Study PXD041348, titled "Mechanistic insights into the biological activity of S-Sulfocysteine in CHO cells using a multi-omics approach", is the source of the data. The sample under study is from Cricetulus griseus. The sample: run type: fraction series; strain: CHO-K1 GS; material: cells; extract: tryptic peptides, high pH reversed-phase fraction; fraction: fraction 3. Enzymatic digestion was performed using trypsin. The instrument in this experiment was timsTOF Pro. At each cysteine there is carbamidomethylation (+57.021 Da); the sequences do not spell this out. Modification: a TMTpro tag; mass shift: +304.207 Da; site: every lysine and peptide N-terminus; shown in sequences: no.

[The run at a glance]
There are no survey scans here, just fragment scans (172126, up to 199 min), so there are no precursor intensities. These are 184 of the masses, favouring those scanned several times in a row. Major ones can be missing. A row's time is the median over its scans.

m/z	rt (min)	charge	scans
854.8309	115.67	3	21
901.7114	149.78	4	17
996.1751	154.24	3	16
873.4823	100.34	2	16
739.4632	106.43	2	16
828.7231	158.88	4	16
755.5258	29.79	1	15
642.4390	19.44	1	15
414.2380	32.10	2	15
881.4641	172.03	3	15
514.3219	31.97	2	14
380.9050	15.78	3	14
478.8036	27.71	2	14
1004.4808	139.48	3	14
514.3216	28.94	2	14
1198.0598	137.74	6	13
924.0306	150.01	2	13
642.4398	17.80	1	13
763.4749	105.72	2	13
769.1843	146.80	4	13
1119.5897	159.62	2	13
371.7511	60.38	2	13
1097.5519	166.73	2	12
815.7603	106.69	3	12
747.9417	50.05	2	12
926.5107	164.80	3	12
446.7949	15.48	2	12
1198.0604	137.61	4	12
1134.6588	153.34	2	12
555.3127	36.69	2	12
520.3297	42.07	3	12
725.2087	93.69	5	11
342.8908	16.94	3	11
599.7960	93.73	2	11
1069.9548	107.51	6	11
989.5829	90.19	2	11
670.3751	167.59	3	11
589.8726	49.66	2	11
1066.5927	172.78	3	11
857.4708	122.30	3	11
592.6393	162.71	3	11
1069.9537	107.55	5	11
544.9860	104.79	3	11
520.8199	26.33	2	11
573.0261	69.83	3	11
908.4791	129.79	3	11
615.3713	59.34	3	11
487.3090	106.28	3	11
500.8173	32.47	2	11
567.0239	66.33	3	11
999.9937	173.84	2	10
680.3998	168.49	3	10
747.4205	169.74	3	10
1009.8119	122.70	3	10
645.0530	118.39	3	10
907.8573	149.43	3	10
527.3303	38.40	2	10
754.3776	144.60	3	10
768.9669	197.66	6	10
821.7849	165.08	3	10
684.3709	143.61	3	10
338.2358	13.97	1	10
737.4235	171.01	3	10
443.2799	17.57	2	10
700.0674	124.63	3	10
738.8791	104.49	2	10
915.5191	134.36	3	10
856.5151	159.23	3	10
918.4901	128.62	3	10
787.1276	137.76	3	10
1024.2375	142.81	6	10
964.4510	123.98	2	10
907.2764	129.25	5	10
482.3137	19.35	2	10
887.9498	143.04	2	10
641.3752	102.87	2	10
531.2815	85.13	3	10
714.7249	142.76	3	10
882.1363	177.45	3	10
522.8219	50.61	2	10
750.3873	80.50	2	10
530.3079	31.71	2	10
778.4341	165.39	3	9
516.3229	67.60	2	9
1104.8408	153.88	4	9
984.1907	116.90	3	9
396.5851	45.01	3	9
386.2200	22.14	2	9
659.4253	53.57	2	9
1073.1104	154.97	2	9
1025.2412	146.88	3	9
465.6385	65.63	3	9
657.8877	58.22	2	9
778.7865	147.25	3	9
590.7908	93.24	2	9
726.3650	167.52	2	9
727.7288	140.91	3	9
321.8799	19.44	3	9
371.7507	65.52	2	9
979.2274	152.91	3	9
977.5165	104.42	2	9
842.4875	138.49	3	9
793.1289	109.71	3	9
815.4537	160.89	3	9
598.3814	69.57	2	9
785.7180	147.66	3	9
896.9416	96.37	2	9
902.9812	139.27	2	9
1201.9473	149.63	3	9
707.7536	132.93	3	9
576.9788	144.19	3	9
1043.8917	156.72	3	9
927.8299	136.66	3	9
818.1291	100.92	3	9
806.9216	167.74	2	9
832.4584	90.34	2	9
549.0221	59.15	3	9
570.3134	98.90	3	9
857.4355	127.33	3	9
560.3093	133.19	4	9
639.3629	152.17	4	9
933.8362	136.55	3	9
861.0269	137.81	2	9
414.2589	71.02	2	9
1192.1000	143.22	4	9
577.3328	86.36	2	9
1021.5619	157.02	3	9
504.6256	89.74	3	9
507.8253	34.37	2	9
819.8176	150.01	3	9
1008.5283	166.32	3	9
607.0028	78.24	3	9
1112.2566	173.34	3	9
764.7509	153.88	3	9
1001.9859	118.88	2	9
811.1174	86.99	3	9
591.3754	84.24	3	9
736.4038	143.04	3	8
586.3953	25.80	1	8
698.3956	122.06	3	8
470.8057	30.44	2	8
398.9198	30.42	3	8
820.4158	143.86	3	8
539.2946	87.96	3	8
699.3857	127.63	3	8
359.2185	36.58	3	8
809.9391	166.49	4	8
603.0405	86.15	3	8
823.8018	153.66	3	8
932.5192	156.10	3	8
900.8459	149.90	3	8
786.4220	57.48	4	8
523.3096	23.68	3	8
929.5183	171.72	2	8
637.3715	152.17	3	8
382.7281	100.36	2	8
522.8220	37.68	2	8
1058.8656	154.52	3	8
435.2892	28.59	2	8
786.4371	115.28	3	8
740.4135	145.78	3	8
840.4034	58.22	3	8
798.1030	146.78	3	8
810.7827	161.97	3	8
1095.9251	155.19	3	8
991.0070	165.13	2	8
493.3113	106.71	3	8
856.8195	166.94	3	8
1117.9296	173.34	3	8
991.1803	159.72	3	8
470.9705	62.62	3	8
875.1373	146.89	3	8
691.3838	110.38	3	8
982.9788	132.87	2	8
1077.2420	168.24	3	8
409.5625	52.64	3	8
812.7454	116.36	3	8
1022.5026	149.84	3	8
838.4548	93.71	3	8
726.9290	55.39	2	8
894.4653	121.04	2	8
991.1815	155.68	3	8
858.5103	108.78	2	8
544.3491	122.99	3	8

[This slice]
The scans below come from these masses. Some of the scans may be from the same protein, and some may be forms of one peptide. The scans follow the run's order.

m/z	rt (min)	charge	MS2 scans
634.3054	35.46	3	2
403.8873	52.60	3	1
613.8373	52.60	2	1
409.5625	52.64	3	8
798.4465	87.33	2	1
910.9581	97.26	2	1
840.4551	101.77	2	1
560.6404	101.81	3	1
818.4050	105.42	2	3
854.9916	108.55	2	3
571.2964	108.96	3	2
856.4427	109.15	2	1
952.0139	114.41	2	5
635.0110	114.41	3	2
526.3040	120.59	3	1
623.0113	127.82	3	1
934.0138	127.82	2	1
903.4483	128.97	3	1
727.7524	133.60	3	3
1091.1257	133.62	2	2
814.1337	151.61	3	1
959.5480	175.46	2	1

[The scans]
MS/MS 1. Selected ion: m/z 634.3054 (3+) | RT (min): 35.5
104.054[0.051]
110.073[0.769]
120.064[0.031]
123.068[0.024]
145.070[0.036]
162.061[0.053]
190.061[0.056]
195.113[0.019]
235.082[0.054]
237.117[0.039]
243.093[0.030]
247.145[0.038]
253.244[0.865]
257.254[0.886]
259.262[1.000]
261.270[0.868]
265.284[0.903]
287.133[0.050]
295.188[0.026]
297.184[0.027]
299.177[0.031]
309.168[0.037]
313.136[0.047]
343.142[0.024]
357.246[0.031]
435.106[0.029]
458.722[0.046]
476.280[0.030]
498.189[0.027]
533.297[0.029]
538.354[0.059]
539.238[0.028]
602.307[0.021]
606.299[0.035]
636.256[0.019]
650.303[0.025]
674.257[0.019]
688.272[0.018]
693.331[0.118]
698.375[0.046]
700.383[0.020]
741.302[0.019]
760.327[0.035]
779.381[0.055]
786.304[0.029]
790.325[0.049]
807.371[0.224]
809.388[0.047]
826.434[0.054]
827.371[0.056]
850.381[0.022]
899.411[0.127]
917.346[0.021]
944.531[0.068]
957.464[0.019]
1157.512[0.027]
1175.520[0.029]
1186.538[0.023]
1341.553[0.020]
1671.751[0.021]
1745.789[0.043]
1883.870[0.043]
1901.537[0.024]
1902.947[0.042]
Annotated peaks: 538.35 = y2 +SK, 698.38 = y3 +C, 826.43 = y4 +Q, 957.46 = y5 +M, 476.28 = b2 +NG, 533.30 = b3 +G, 693.33 = b4 +C, 807.37 = b5 +N, 104.05 = M immonium, 110.07 = H immonium
Proposed sequence: NGGCNHMQCSK
Est. probability: 99%
Next best: none
Source protein: E3 ubiquitin-protein ligase ARIH2 (Arih2, A0A9J7FZA1)

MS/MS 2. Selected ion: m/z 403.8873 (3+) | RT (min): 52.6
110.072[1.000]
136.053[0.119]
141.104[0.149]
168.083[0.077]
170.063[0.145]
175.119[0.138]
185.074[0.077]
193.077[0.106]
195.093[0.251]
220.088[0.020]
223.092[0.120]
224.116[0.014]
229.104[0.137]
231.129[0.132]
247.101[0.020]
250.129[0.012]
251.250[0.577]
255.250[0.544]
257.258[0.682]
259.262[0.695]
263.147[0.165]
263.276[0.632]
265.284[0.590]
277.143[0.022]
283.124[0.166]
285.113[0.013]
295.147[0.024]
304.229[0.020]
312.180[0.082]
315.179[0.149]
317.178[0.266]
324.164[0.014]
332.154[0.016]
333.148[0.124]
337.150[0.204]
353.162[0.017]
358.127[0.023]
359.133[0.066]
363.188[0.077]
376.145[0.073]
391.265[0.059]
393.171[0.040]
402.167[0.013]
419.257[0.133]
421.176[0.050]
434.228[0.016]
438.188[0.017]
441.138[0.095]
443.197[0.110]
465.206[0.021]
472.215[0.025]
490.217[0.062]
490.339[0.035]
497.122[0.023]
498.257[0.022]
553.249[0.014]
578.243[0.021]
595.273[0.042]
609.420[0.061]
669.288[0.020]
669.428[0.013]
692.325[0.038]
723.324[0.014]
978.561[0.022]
Annotated peaks: 175.12 = y1 +R, 312.18 = y2 +H, 498.26 = y3 +W, 595.27 = y4 +N(-17.03), 692.33 = y5 +P, 419.26 = b1 +N, 578.24 = y4-NH3, 391.27 = a1, 110.07 = H immonium
Proposed sequence: NVPN(-17.03)WHR
Est. probability: 75%
Next best: something unlisted, probability 25%
Source protein: GTP-binding nuclear protein Ran (LOC100771164, G3IHE5), if the peptide is right

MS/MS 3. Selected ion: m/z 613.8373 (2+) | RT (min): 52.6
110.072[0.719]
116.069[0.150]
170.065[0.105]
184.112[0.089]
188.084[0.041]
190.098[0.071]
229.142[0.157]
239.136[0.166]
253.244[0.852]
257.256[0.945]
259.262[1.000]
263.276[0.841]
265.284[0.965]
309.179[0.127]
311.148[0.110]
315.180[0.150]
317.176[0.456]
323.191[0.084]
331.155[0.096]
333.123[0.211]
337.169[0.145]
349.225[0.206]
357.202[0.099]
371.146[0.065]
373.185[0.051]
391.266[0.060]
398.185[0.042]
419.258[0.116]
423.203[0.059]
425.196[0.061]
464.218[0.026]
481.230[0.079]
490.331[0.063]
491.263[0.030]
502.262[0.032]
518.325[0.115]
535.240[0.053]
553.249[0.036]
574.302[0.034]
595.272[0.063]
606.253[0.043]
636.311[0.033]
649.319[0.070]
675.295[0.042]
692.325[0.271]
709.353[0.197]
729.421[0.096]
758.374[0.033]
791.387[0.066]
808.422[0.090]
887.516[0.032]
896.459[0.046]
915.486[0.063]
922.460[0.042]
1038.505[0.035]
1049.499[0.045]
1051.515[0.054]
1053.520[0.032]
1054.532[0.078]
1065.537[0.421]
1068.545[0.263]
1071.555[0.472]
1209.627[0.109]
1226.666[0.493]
Annotated peaks: 709.35 = y5, 808.42 = y6 +V, 419.26 = b1 +N, 518.33 = b2 +V, 729.42 = b4 +PN, 481.23 = y3-NH3, 595.27 = y4-NH3, 692.33 = y5-NH3, 791.39 = y6-NH3, 391.27 = a1, 490.33 = a2, 1226.67 = precursor, 110.07 = H immonium
Proposed sequence: NVPNWHR
Est. probability: 98%
Next best: none
Source protein: GTP-binding nuclear protein Ran (LOC100771164, G3IHE5)

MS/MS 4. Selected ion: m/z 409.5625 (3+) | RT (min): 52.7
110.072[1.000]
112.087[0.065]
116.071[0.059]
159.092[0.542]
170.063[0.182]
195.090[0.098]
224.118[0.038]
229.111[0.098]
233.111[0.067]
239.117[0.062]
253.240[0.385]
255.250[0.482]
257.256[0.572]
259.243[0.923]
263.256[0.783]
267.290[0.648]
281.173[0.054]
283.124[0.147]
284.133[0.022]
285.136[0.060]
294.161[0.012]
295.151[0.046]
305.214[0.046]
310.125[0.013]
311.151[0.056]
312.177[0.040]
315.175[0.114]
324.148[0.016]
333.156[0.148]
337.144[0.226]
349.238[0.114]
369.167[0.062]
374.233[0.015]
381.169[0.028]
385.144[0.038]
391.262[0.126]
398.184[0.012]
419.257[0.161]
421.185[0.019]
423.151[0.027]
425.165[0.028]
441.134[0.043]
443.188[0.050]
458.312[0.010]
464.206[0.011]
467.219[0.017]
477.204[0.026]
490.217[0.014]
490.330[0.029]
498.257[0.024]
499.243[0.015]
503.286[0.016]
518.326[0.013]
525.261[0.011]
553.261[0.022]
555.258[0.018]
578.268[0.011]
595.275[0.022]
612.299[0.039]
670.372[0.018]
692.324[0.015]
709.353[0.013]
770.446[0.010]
The same neutral mass as scan 3, at another charge and at about the same time. Shared peaks include scan 3's b1, b2 and y5.
Annotated peaks: 312.18 = y2 +HR, 498.26 = y3 +W, 612.30 = y4 +N, 709.35 = y5 +P, 419.26 = b1 +N, 518.33 = b2 +V, 295.15 = y2-NH3, 595.28 = y4-NH3, 692.32 = y5-NH3, 391.26 = a1, 490.33 = a2, 398.18 = internal PNW, 110.07 = H immonium, 112.09 = R-NH3 immonium, 159.09 = W immonium, 305.21 = whole tag
Proposed sequence: NVPNWHR
Est. probability: 99%
Next best: none
Source protein: GTP-binding nuclear protein Ran (LOC100771164, G3IHE5)

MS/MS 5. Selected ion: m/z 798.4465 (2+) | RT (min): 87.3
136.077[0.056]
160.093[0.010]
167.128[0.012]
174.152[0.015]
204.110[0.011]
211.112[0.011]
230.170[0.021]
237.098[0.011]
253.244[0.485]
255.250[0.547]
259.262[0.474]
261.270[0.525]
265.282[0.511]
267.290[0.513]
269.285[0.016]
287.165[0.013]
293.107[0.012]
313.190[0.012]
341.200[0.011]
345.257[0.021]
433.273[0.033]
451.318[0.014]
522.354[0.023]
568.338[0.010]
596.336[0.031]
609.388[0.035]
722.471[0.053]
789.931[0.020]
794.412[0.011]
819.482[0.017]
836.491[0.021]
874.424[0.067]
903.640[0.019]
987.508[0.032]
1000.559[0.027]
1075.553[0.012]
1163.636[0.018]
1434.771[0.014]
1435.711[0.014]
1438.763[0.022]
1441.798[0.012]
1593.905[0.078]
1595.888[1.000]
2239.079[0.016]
Annotated peaks: 451.32 = y1 +K, 522.35 = y2 +A, 609.39 = y3 +S, 722.47 = y4 +I, 1000.56 = y6 +YD, 433.27 = b1 +Q, 596.34 = b2 +Y, 874.42 = b4 +YD, 987.51 = b5 +I, 819.48 = y5-H2O, 568.34 = a2, 789.93 = precursor-NH3++, 1595.89 = precursor, 136.08 = Y immonium
Proposed sequence: QYYDISAK
Est. probability: 90%
Next best: none
Source protein: GTP-binding nuclear protein Ran (LOC100771164, G3IHE5)

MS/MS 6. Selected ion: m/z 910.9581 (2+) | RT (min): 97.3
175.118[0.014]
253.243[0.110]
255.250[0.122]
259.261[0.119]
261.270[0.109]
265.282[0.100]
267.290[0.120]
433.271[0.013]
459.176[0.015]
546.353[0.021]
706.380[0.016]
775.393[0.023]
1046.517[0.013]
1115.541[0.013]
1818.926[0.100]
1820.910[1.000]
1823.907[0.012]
Annotated peaks: 175.12 = y1 +R, 775.39 = y6, 1115.54 = y10, 433.27 = b1 +Q, 546.35 = b2 +L, 706.38 = b3 +C, 1046.52 = b7, 1820.91 = precursor
Proposed sequence: QLCPGADCPMVIR
Est. probability: 90%
Next best: none
Source protein: E3 ubiquitin-protein ligase ARIH2 (Arih2, A0A9J7FZA1)

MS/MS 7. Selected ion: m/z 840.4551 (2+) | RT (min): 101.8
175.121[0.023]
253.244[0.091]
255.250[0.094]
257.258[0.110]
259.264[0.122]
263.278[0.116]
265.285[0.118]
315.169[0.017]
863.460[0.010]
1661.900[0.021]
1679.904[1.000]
Annotated peaks: 175.12 = y1 +R, 863.46 = b5, 1679.90 = precursor
Proposed sequence: CGDLLAASQVVSR
Est. probability: 60%
Next best: something unlisted, probability 40%
Source protein: Nuclear pore complex protein Nup93 (Nup93, A0A8C2MRW7), if the peptide is right

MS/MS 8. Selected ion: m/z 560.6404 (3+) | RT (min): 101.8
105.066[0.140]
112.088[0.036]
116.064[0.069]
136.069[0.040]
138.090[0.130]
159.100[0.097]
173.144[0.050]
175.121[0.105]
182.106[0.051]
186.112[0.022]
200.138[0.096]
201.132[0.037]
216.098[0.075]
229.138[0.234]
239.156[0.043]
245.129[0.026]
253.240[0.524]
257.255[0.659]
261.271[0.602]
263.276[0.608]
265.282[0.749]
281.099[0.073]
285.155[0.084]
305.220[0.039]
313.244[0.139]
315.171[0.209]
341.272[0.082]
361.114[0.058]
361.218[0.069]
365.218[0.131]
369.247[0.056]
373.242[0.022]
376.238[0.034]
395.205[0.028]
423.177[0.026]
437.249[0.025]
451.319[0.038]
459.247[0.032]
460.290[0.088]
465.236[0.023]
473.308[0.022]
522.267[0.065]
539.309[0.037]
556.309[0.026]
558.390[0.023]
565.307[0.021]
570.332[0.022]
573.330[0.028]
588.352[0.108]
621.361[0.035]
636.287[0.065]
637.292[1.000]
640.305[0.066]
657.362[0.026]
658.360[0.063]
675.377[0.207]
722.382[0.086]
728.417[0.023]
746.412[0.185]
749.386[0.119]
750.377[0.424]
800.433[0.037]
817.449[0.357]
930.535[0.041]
Annotated peaks: 175.12 = y1 +R, 361.22 = y3 +VS, 460.29 = y4 +V, 588.35 = y5 +Q, 675.38 = y6 +S, 746.41 = y7 +A, 817.45 = y8 +A, 930.54 = y9 +L, 465.24 = b1 +C, 522.27 = b2 +G, 637.29 = b3 +D, 750.38 = b4 +L, 245.13 = y2-NH3, 570.33 = y5-H2O, 657.36 = y6-H2O, 658.36 = y6-NH3, 800.43 = y8-NH3, 437.25 = a1, 722.38 = a4, 369.25 = internal LLAA, 112.09 = R-NH3 immonium
Proposed sequence: CGDLLAASQVVSR
Est. probability: 99%
Next best: none
Source protein: Nuclear pore complex protein Nup93 (Nup93, A0A8C2MRW7)

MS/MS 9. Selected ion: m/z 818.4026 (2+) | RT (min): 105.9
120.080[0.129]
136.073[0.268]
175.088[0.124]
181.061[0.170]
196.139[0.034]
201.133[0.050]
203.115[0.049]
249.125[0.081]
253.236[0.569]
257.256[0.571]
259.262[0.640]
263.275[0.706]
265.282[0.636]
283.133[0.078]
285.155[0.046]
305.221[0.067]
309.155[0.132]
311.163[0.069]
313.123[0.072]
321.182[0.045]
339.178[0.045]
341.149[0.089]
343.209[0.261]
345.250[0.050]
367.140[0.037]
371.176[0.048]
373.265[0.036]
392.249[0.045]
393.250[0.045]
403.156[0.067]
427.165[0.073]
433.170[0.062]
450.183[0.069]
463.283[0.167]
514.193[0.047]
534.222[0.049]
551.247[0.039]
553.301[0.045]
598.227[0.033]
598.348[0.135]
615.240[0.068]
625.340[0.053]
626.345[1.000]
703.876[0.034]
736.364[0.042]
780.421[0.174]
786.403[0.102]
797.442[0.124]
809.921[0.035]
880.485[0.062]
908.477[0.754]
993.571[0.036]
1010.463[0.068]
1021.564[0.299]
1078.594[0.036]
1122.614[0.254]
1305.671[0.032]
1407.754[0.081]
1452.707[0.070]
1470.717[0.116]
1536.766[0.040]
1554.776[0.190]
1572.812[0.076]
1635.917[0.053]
Annotated peaks: no assignments
Proposed sequence: unidentified

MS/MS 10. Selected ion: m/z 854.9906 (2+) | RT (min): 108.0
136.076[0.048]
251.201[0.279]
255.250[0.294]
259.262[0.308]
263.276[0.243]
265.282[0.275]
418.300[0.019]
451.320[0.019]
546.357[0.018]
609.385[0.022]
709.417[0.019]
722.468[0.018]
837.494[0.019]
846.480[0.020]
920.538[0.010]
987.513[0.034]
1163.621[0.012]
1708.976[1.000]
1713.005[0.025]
Against scan 5, this peptide measures about 113.09 Da heavier. The peaks in common include scan 5's y1, y3 and y4. Shifted by that mass: that scan's b1 to 546.36 (b2 here), b2 to 709.42 (b3 here), b4 to 987.51 (b5 here).
Annotated peaks: 451.32 = y1 +K, 609.39 = y3 +SA, 722.47 = y4 +I, 837.49 = y5 +D, 1163.62 = y7 +YY, 418.30 = b1 +L, 546.36 = b2 +Q, 709.42 = b3 +Y, 987.51 = b5 +YD, 846.48 = precursor-NH3++, 1708.98 = precursor, 136.08 = Y immonium
Proposed sequence: LQYYDISAK
Est. probability: 90%
Next best: none
Source protein: GTP-binding nuclear protein Ran (LOC100771164, G3IHE5)

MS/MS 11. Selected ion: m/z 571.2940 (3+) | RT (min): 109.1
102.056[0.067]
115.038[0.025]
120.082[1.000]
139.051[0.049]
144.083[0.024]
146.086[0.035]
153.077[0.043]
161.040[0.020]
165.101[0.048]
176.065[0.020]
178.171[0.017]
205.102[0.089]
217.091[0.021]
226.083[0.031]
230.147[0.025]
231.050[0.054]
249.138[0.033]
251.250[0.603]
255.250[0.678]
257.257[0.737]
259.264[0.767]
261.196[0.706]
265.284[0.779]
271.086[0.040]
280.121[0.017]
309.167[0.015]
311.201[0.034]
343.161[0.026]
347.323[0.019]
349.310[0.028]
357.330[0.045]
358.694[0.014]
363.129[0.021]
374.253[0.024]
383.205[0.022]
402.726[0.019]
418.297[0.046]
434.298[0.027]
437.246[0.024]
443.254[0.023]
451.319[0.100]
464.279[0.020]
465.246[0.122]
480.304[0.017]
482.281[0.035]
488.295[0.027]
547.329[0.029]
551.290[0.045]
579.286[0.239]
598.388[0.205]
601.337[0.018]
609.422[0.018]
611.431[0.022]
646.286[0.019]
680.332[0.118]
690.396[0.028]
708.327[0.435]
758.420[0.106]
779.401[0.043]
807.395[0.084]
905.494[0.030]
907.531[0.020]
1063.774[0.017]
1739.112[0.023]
Annotated peaks: 451.32 = y1 +K, 598.39 = y2 +F, 758.42 = y3 +C, 905.49 = y4 +F, 465.25 = b1 +C, 579.29 = b2 +N, 708.33 = b3 +E, 807.40 = b4 +V, 434.30 = y1-NH3, 437.25 = a1, 551.29 = a2, 680.33 = a3, 779.40 = a4, 343.16 = internal NEV, 102.06 = E immonium, 120.08 = F immonium
Proposed sequence: CNEVFCFK
Est. probability: 99%
Next best: none
Source protein: E3 ubiquitin-protein ligase ARIH2 (Arih2, A0A9J7FZA1)

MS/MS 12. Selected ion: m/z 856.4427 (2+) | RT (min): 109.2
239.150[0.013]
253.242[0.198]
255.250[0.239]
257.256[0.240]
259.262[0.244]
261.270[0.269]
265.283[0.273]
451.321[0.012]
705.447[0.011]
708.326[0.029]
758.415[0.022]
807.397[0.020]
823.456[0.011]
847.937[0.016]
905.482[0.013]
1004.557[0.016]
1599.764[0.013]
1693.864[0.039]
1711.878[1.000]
The same neutral mass as scan 11, in a different charge state and at about the same time. The peaks in common include that scan's b3, b4, y1, y3 and y4.
Annotated peaks: 451.32 = y1 +K, 758.42 = y3 +CF, 905.48 = y4 +F, 1004.56 = y5 +V, 708.33 = b3 +CNE, 807.40 = b4 +V, 847.94 = precursor-NH3++, 1711.88 = precursor
Proposed sequence: CNEVFCFK
Est. probability: 90%
Next best: none
Source protein: E3 ubiquitin-protein ligase ARIH2 (Arih2, A0A9J7FZA1)

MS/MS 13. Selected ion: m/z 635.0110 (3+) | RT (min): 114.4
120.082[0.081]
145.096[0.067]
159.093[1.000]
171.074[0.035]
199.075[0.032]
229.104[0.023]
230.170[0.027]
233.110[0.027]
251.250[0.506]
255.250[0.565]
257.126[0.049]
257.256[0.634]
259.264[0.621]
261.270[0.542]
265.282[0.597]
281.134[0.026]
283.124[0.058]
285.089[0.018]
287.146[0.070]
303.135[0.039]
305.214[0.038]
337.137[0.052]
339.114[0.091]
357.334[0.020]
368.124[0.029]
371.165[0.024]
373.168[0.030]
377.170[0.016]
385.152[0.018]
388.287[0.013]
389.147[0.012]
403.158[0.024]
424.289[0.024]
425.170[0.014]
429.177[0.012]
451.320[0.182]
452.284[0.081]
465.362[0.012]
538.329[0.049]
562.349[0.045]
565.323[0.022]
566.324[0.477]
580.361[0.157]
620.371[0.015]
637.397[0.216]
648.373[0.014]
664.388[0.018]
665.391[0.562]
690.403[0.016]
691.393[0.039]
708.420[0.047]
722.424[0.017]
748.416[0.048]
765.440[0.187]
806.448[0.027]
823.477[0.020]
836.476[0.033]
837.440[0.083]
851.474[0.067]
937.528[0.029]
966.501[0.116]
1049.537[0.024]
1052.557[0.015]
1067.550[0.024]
Annotated peaks: 451.32 = y1 +K, 580.36 = y2 +E, 708.42 = y3 +Q, 765.44 = y4 +G, 836.48 = y5 +A, 937.53 = y6 +T, 1052.56 = y7 +D, 452.28 = b1 +F, 566.32 = b2 +N, 665.39 = b3 +V, 851.47 = b4 +W, 966.50 = b5 +D, 1067.55 = b6 +T, 562.35 = y2-H2O, 690.40 = y3-H2O, 691.39 = y3-NH3, 748.42 = y4-NH3, 648.37 = b3-NH3, 1049.54 = b6-H2O, 424.29 = a1, 538.33 = a2, 637.40 = a3, 823.48 = a4, 257.13 = internal AGQ, 385.15 = internal WDT-H2O, 403.16 = internal WDT, 120.08 = F immonium, 159.09 = W immonium, 305.21 = whole tag
Proposed sequence: FNVWDTAGQEK
Est. probability: 99%
Next best: none
Source protein: GTP-binding nuclear protein Ran (LOC100771164, G3IHE5)

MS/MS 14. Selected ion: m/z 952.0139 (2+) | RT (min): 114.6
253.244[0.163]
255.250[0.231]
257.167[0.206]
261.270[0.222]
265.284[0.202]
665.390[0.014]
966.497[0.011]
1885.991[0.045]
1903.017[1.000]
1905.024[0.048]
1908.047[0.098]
Annotated peaks: 665.39 = b3 +FNV, 966.50 = b5 +WD, 1903.02 = precursor
Proposed sequence: FNVWDTAGQEK
Est. probability: 60%
Next best: something unlisted, probability 40%
Source protein: GTP-binding nuclear protein Ran (LOC100771164, G3IHE5), if the peptide is right

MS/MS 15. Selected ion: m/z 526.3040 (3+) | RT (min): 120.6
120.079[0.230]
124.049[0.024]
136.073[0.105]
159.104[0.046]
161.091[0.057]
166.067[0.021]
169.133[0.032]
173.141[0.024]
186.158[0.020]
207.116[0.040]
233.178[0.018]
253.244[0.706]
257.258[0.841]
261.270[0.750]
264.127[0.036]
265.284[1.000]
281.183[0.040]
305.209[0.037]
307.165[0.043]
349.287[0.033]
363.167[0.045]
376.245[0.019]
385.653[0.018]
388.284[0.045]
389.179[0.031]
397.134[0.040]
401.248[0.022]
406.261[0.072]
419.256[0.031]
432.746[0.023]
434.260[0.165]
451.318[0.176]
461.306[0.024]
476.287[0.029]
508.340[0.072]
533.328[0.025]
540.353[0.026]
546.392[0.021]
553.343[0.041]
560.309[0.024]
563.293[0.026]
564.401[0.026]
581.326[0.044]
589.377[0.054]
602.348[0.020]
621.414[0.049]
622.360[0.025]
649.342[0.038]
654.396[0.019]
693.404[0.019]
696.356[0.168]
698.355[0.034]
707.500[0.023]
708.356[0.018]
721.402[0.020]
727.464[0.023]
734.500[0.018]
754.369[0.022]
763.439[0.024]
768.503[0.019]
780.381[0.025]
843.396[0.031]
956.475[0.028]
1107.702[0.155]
Annotated peaks: 451.32 = y1 +K, 508.34 = y2 +G, 621.41 = y3 +L, 734.50 = y4 +I, 434.26 = b1 +E, 581.33 = b2 +F, 696.36 = b3 +D, 843.40 = b4 +M(+15.99), 956.48 = b5 +I, 406.26 = a1, 120.08 = F immonium
Proposed sequence: EFDM(+15.99)ILGK
Est. probability: 99%
Next best: none
Source protein: Nuclear pore complex protein Nup93 (Nup93, A0A8C2MRW7)

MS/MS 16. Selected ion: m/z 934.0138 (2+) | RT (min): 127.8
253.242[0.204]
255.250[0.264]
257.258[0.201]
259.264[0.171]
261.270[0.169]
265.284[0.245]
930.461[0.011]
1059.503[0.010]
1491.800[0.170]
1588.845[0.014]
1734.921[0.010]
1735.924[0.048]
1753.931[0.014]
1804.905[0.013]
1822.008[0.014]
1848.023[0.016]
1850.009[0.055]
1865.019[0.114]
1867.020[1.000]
Annotated peaks: 930.46 = b5, 1059.50 = b6 +E, 1491.80 = b7 +K, 1588.85 = b8 +P, 1735.92 = b9 +F, 1867.02 = precursor
Proposed sequence: SNYNFEKPFL
Est. probability: 90%
Next best: none
Source protein: GTP-binding nuclear protein Ran (LOC100771164, G3IHE5)

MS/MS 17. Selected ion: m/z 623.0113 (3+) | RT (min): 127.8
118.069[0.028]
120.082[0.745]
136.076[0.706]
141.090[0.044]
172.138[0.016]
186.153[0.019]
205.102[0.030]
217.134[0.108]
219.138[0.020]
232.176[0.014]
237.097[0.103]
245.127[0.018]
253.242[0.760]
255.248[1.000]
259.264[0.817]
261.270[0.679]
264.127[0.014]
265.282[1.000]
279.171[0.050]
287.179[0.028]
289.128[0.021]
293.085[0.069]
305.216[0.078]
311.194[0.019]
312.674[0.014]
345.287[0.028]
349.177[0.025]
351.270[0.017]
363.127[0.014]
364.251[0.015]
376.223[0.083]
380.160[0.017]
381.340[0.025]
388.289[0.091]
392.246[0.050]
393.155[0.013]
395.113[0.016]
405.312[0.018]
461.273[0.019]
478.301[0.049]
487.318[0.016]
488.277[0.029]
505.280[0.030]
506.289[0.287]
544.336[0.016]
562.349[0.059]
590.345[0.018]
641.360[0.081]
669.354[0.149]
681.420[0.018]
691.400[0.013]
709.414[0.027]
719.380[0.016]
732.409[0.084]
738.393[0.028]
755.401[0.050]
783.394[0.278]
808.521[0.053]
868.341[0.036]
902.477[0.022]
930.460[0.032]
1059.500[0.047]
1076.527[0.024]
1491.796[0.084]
The same neutral mass as scan 16, in a different charge state and at about the same time. Shared peaks include scan 16's b5, b6 and b7.
Annotated peaks: 279.17 = y2 +FL, 376.22 = y3 +P, 808.52 = y4 +K, 738.39 = y9++, 392.25 = b1 +S, 506.29 = b2 +N, 669.35 = b3 +Y, 783.39 = b4 +N, 930.46 = b5 +F, 1059.50 = b6 +E, 1491.80 = b7 +K, 488.28 = b2-H2O, 364.25 = a1, 478.30 = a2, 641.36 = a3, 755.40 = a4, 709.41 = internal FEK, 120.08 = F immonium, 136.08 = Y immonium, 305.22 = whole tag
Proposed sequence: SNYNFEKPFL
Est. probability: 99%
Next best: none
Source protein: GTP-binding nuclear protein Ran (LOC100771164, G3IHE5)

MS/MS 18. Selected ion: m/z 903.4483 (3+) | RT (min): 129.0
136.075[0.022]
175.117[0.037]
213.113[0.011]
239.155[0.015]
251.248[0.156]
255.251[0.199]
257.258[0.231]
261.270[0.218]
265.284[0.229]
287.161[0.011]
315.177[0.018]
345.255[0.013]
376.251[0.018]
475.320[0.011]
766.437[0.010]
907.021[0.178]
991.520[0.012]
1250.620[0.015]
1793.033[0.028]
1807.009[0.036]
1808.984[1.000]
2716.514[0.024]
Annotated peaks: 175.12 = y1 +R, 991.52 = b6
Proposed sequence: GCLENIQEALGSSASSSAPCLPR
Est. probability: 60%
Next best: something unlisted, probability 40%
Source protein: Tumor necrosis factor receptor superfamily member 1A (A0A8C2QM58), if the peptide is right

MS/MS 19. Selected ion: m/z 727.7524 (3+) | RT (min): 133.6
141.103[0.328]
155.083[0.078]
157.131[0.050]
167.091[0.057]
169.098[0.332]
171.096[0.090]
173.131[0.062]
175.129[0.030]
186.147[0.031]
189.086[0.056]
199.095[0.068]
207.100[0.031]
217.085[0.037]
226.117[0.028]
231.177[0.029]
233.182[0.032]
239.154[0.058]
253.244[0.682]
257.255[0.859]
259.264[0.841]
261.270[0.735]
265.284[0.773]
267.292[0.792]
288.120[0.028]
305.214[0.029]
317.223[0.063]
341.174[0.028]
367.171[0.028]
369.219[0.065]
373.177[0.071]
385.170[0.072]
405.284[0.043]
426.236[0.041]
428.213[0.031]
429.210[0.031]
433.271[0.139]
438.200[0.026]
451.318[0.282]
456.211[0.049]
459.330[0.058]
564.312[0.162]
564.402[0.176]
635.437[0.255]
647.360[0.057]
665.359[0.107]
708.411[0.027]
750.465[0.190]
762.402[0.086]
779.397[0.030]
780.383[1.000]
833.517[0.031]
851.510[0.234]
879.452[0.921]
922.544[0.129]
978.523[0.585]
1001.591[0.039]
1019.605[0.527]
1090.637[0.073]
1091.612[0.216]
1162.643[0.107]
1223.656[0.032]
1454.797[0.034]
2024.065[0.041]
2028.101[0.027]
Annotated peaks: 451.32 = y1 +K, 564.40 = y2 +L, 635.44 = y3 +A, 750.47 = y4 +D, 851.51 = y5 +T, 922.54 = y6 +A, 1019.61 = y7 +P, 1090.64 = y8 +A, 433.27 = b1 +Q, 564.31 = b2 +M, 665.36 = b3 +T, 780.38 = b4 +D, 879.45 = b5 +V, 978.52 = b6 +V, 1091.61 = b7 +L, 1162.64 = b8 +A, 1001.59 = y7-H2O, 141.10 = internal AP-CO, 169.10 = internal AP, 288.12 = internal ATD, 385.17 = internal PATD, 305.21 = whole tag
Proposed sequence: QMTDVVLAPATDALK
Est. probability: 99%
Next best: none
Source protein: Nuclear pore complex protein Nup93 (Nup93, A0A8C2MRW7)

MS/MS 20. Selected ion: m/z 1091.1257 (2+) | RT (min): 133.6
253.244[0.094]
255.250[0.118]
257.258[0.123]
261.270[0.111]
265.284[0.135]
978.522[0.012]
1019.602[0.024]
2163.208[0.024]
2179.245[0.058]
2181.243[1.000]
Annotated peaks: 1019.60 = y7, 978.52 = b6, 2181.24 = precursor
Proposed sequence: QMTDVVLAPATDALK
Est. probability: 60%
Next best: something unlisted, probability 40%
Source protein: Nuclear pore complex protein Nup93 (Nup93, A0A8C2MRW7), if the peptide is right

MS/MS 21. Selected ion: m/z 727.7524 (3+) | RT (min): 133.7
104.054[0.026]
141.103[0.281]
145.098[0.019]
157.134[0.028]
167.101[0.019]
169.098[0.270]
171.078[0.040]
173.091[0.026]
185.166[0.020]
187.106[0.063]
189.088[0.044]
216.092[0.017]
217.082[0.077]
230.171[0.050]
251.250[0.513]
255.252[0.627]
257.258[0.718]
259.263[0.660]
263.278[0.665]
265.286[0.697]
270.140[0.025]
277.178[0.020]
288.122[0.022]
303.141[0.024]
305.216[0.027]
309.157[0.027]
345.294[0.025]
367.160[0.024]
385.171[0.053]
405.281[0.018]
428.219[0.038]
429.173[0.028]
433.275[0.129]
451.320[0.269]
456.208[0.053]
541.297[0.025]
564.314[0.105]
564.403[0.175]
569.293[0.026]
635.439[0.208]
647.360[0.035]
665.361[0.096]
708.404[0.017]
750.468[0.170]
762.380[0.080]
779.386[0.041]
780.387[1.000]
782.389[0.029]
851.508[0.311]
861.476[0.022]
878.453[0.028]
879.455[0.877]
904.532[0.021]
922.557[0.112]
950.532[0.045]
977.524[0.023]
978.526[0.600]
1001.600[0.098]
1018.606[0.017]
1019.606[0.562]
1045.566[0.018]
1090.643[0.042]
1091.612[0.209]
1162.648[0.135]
The same precursor as scan 19 and at about the same time. Recurring here: scan 19's y1, y2, y3, y4, y5, y6, y7 and y8.
Annotated peaks: 451.32 = y1 +K, 564.40 = y2 +L, 635.44 = y3 +A, 750.47 = y4 +D, 851.51 = y5 +T, 922.56 = y6 +A, 1019.61 = y7 +P, 1090.64 = y8 +A, 433.28 = b1 +Q, 564.31 = b2 +M, 665.36 = b3 +T, 780.39 = b4 +D, 879.46 = b5 +V, 978.53 = b6 +V, 1091.61 = b7 +L, 1162.65 = b8 +A, 1001.60 = y7-H2O, 762.38 = b4-H2O, 405.28 = a1, 950.53 = a6, 141.10 = internal AP-CO, 145.10 = internal AT-CO, 169.10 = internal AP, 173.09 = internal AT, 189.09 = internal TD-CO, 217.08 = internal TD, 385.17 = internal PATD, 456.21 = internal PATDA, 569.29 = internal PATDAL, 104.05 = M immonium, 305.22 = whole tag
Proposed sequence: QMTDVVLAPATDALK
Est. probability: 99%
Next best: none
Source protein: Nuclear pore complex protein Nup93 (Nup93, A0A8C2MRW7)

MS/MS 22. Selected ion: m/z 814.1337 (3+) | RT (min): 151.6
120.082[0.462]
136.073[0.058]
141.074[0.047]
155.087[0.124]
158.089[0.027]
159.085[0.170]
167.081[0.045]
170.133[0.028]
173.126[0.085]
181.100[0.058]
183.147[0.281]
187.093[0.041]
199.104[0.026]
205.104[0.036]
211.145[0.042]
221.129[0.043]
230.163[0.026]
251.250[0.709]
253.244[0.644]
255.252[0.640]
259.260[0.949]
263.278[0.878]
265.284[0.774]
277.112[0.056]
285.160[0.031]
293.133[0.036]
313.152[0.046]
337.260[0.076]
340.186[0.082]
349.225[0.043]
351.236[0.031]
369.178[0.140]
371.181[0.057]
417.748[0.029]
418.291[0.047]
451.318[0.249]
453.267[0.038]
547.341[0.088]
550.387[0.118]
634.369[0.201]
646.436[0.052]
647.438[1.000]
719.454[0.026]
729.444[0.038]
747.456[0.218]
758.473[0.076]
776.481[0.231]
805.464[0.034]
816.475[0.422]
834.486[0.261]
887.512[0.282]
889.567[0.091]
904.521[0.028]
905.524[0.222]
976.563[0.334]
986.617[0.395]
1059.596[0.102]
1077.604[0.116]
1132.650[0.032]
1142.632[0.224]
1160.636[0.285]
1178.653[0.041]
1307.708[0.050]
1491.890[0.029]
Annotated peaks: 451.32 = y1 +K, 550.39 = y2 +V, 647.44 = y3 +P, 776.48 = y4 +E, 889.57 = y5 +L, 986.62 = y6 +P, 547.34 = b2 +LE, 634.37 = b3 +S, 747.46 = b4 +L, 834.49 = b5 +S, 905.52 = b6 +A, 976.56 = b7 +A, 1077.60 = b8 +T, 1178.65 = b9 +T, 758.47 = y4-H2O, 729.44 = b4-H2O, 816.48 = b5-H2O, 887.51 = b6-H2O, 1059.60 = b8-H2O, 1160.64 = b9-H2O, 1307.71 = b10-H2O, 183.15 = internal PL-CO, 211.15 = internal PL, 340.19 = internal EPL, 120.08 = F immonium
Proposed sequence: LESLSAATTFEPLEPVK
Est. probability: 99%
Next best: none
Source protein: Nuclear pore complex protein Nup93 (Nup93, A0A8C2MRW7)

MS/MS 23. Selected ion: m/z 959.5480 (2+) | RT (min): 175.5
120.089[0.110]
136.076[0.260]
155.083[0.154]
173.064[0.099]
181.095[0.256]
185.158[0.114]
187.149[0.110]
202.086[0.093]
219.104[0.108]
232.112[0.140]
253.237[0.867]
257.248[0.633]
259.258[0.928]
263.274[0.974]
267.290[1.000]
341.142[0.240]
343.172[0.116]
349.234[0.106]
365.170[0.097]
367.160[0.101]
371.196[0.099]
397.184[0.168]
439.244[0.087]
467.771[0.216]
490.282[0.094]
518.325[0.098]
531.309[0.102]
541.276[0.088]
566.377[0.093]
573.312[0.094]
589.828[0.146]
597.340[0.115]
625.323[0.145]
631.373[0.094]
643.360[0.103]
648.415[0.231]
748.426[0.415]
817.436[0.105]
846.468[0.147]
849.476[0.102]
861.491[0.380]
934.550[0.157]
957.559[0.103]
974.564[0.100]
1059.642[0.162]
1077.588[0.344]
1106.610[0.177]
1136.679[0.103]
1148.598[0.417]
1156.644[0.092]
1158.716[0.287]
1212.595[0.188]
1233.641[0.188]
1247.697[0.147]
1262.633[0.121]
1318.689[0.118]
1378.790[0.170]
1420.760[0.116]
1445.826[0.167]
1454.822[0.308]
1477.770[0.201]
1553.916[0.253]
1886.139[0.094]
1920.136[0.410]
Annotated peaks: no assignments
Proposed sequence: no reliable match

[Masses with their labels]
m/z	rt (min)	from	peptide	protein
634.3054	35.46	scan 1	NGGCNHMQCSK	Arih2
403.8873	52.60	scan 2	NVPN(-17.03)WHR (uncertain)	GTP-binding nuclear protein Ran (G3IHE5), if the peptide is right
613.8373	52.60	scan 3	NVPNWHR	GTP-binding nuclear protein Ran (G3IHE5)
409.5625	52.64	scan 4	NVPNWHR	GTP-binding nuclear protein Ran (G3IHE5)
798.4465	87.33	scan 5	QYYDISAK	GTP-binding nuclear protein Ran (G3IHE5)
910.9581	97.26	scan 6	QLCPGADCPMVIR	Arih2
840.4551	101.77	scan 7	CGDLLAASQVVSR (uncertain)	Nup93, if the peptide is right
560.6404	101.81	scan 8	CGDLLAASQVVSR	Nup93
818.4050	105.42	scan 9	no label	-
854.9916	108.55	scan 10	LQYYDISAK	GTP-binding nuclear protein Ran (G3IHE5)
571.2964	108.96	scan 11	CNEVFCFK	Arih2
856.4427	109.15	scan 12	CNEVFCFK	Arih2
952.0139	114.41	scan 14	FNVWDTAGQEK (uncertain)	GTP-binding nuclear protein Ran (G3IHE5), if the peptide is right
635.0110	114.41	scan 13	FNVWDTAGQEK	GTP-binding nuclear protein Ran (G3IHE5)
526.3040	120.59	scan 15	EFDM(+15.99)ILGK	Nup93
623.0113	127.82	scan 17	SNYNFEKPFL	GTP-binding nuclear protein Ran (G3IHE5)
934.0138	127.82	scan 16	SNYNFEKPFL	GTP-binding nuclear protein Ran (G3IHE5)
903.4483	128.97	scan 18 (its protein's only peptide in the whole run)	GCLENIQEALGSSASSSAPCLPR (uncertain)	Tumor necrosis factor receptor superfamily member 1A (A0A8C2QM58), if the peptide is right (rests on one peptide)
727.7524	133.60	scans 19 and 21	QMTDVVLAPATDALK	Nup93
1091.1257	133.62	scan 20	QMTDVVLAPATDALK (uncertain)	Nup93, if the peptide is right
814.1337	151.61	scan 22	LESLSAATTFEPLEPVK	Nup93
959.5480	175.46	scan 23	no label	-

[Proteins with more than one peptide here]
- Scans 1, 6, 11 and 12: 3 peptides of E3 ubiquitin-protein ligase ARIH2 (Arih2, A0A9J7FZA1). These scans cover residues 295-307, 321-328 and 376-386 of its 562 residues.
- Scans 3, 4, 5, 10, 13, 16 and 17: 5 peptides of GTP-binding nuclear protein Ran (LOC100771164, G3IHE5). These scans cover residues 61-71, 100-106 and 144-162 of its 216 residues. Scans 2 and 14 may belong here too.
- Scans 8, 15, 19, 21 and 22: 4 peptides of Nuclear pore complex protein Nup93 (Nup93, A0A8C2MRW7). These scans cover residues 78-94, 229-243, 328-340 and 579-586 of its 819 residues. Scans 7 and 20 may belong here too.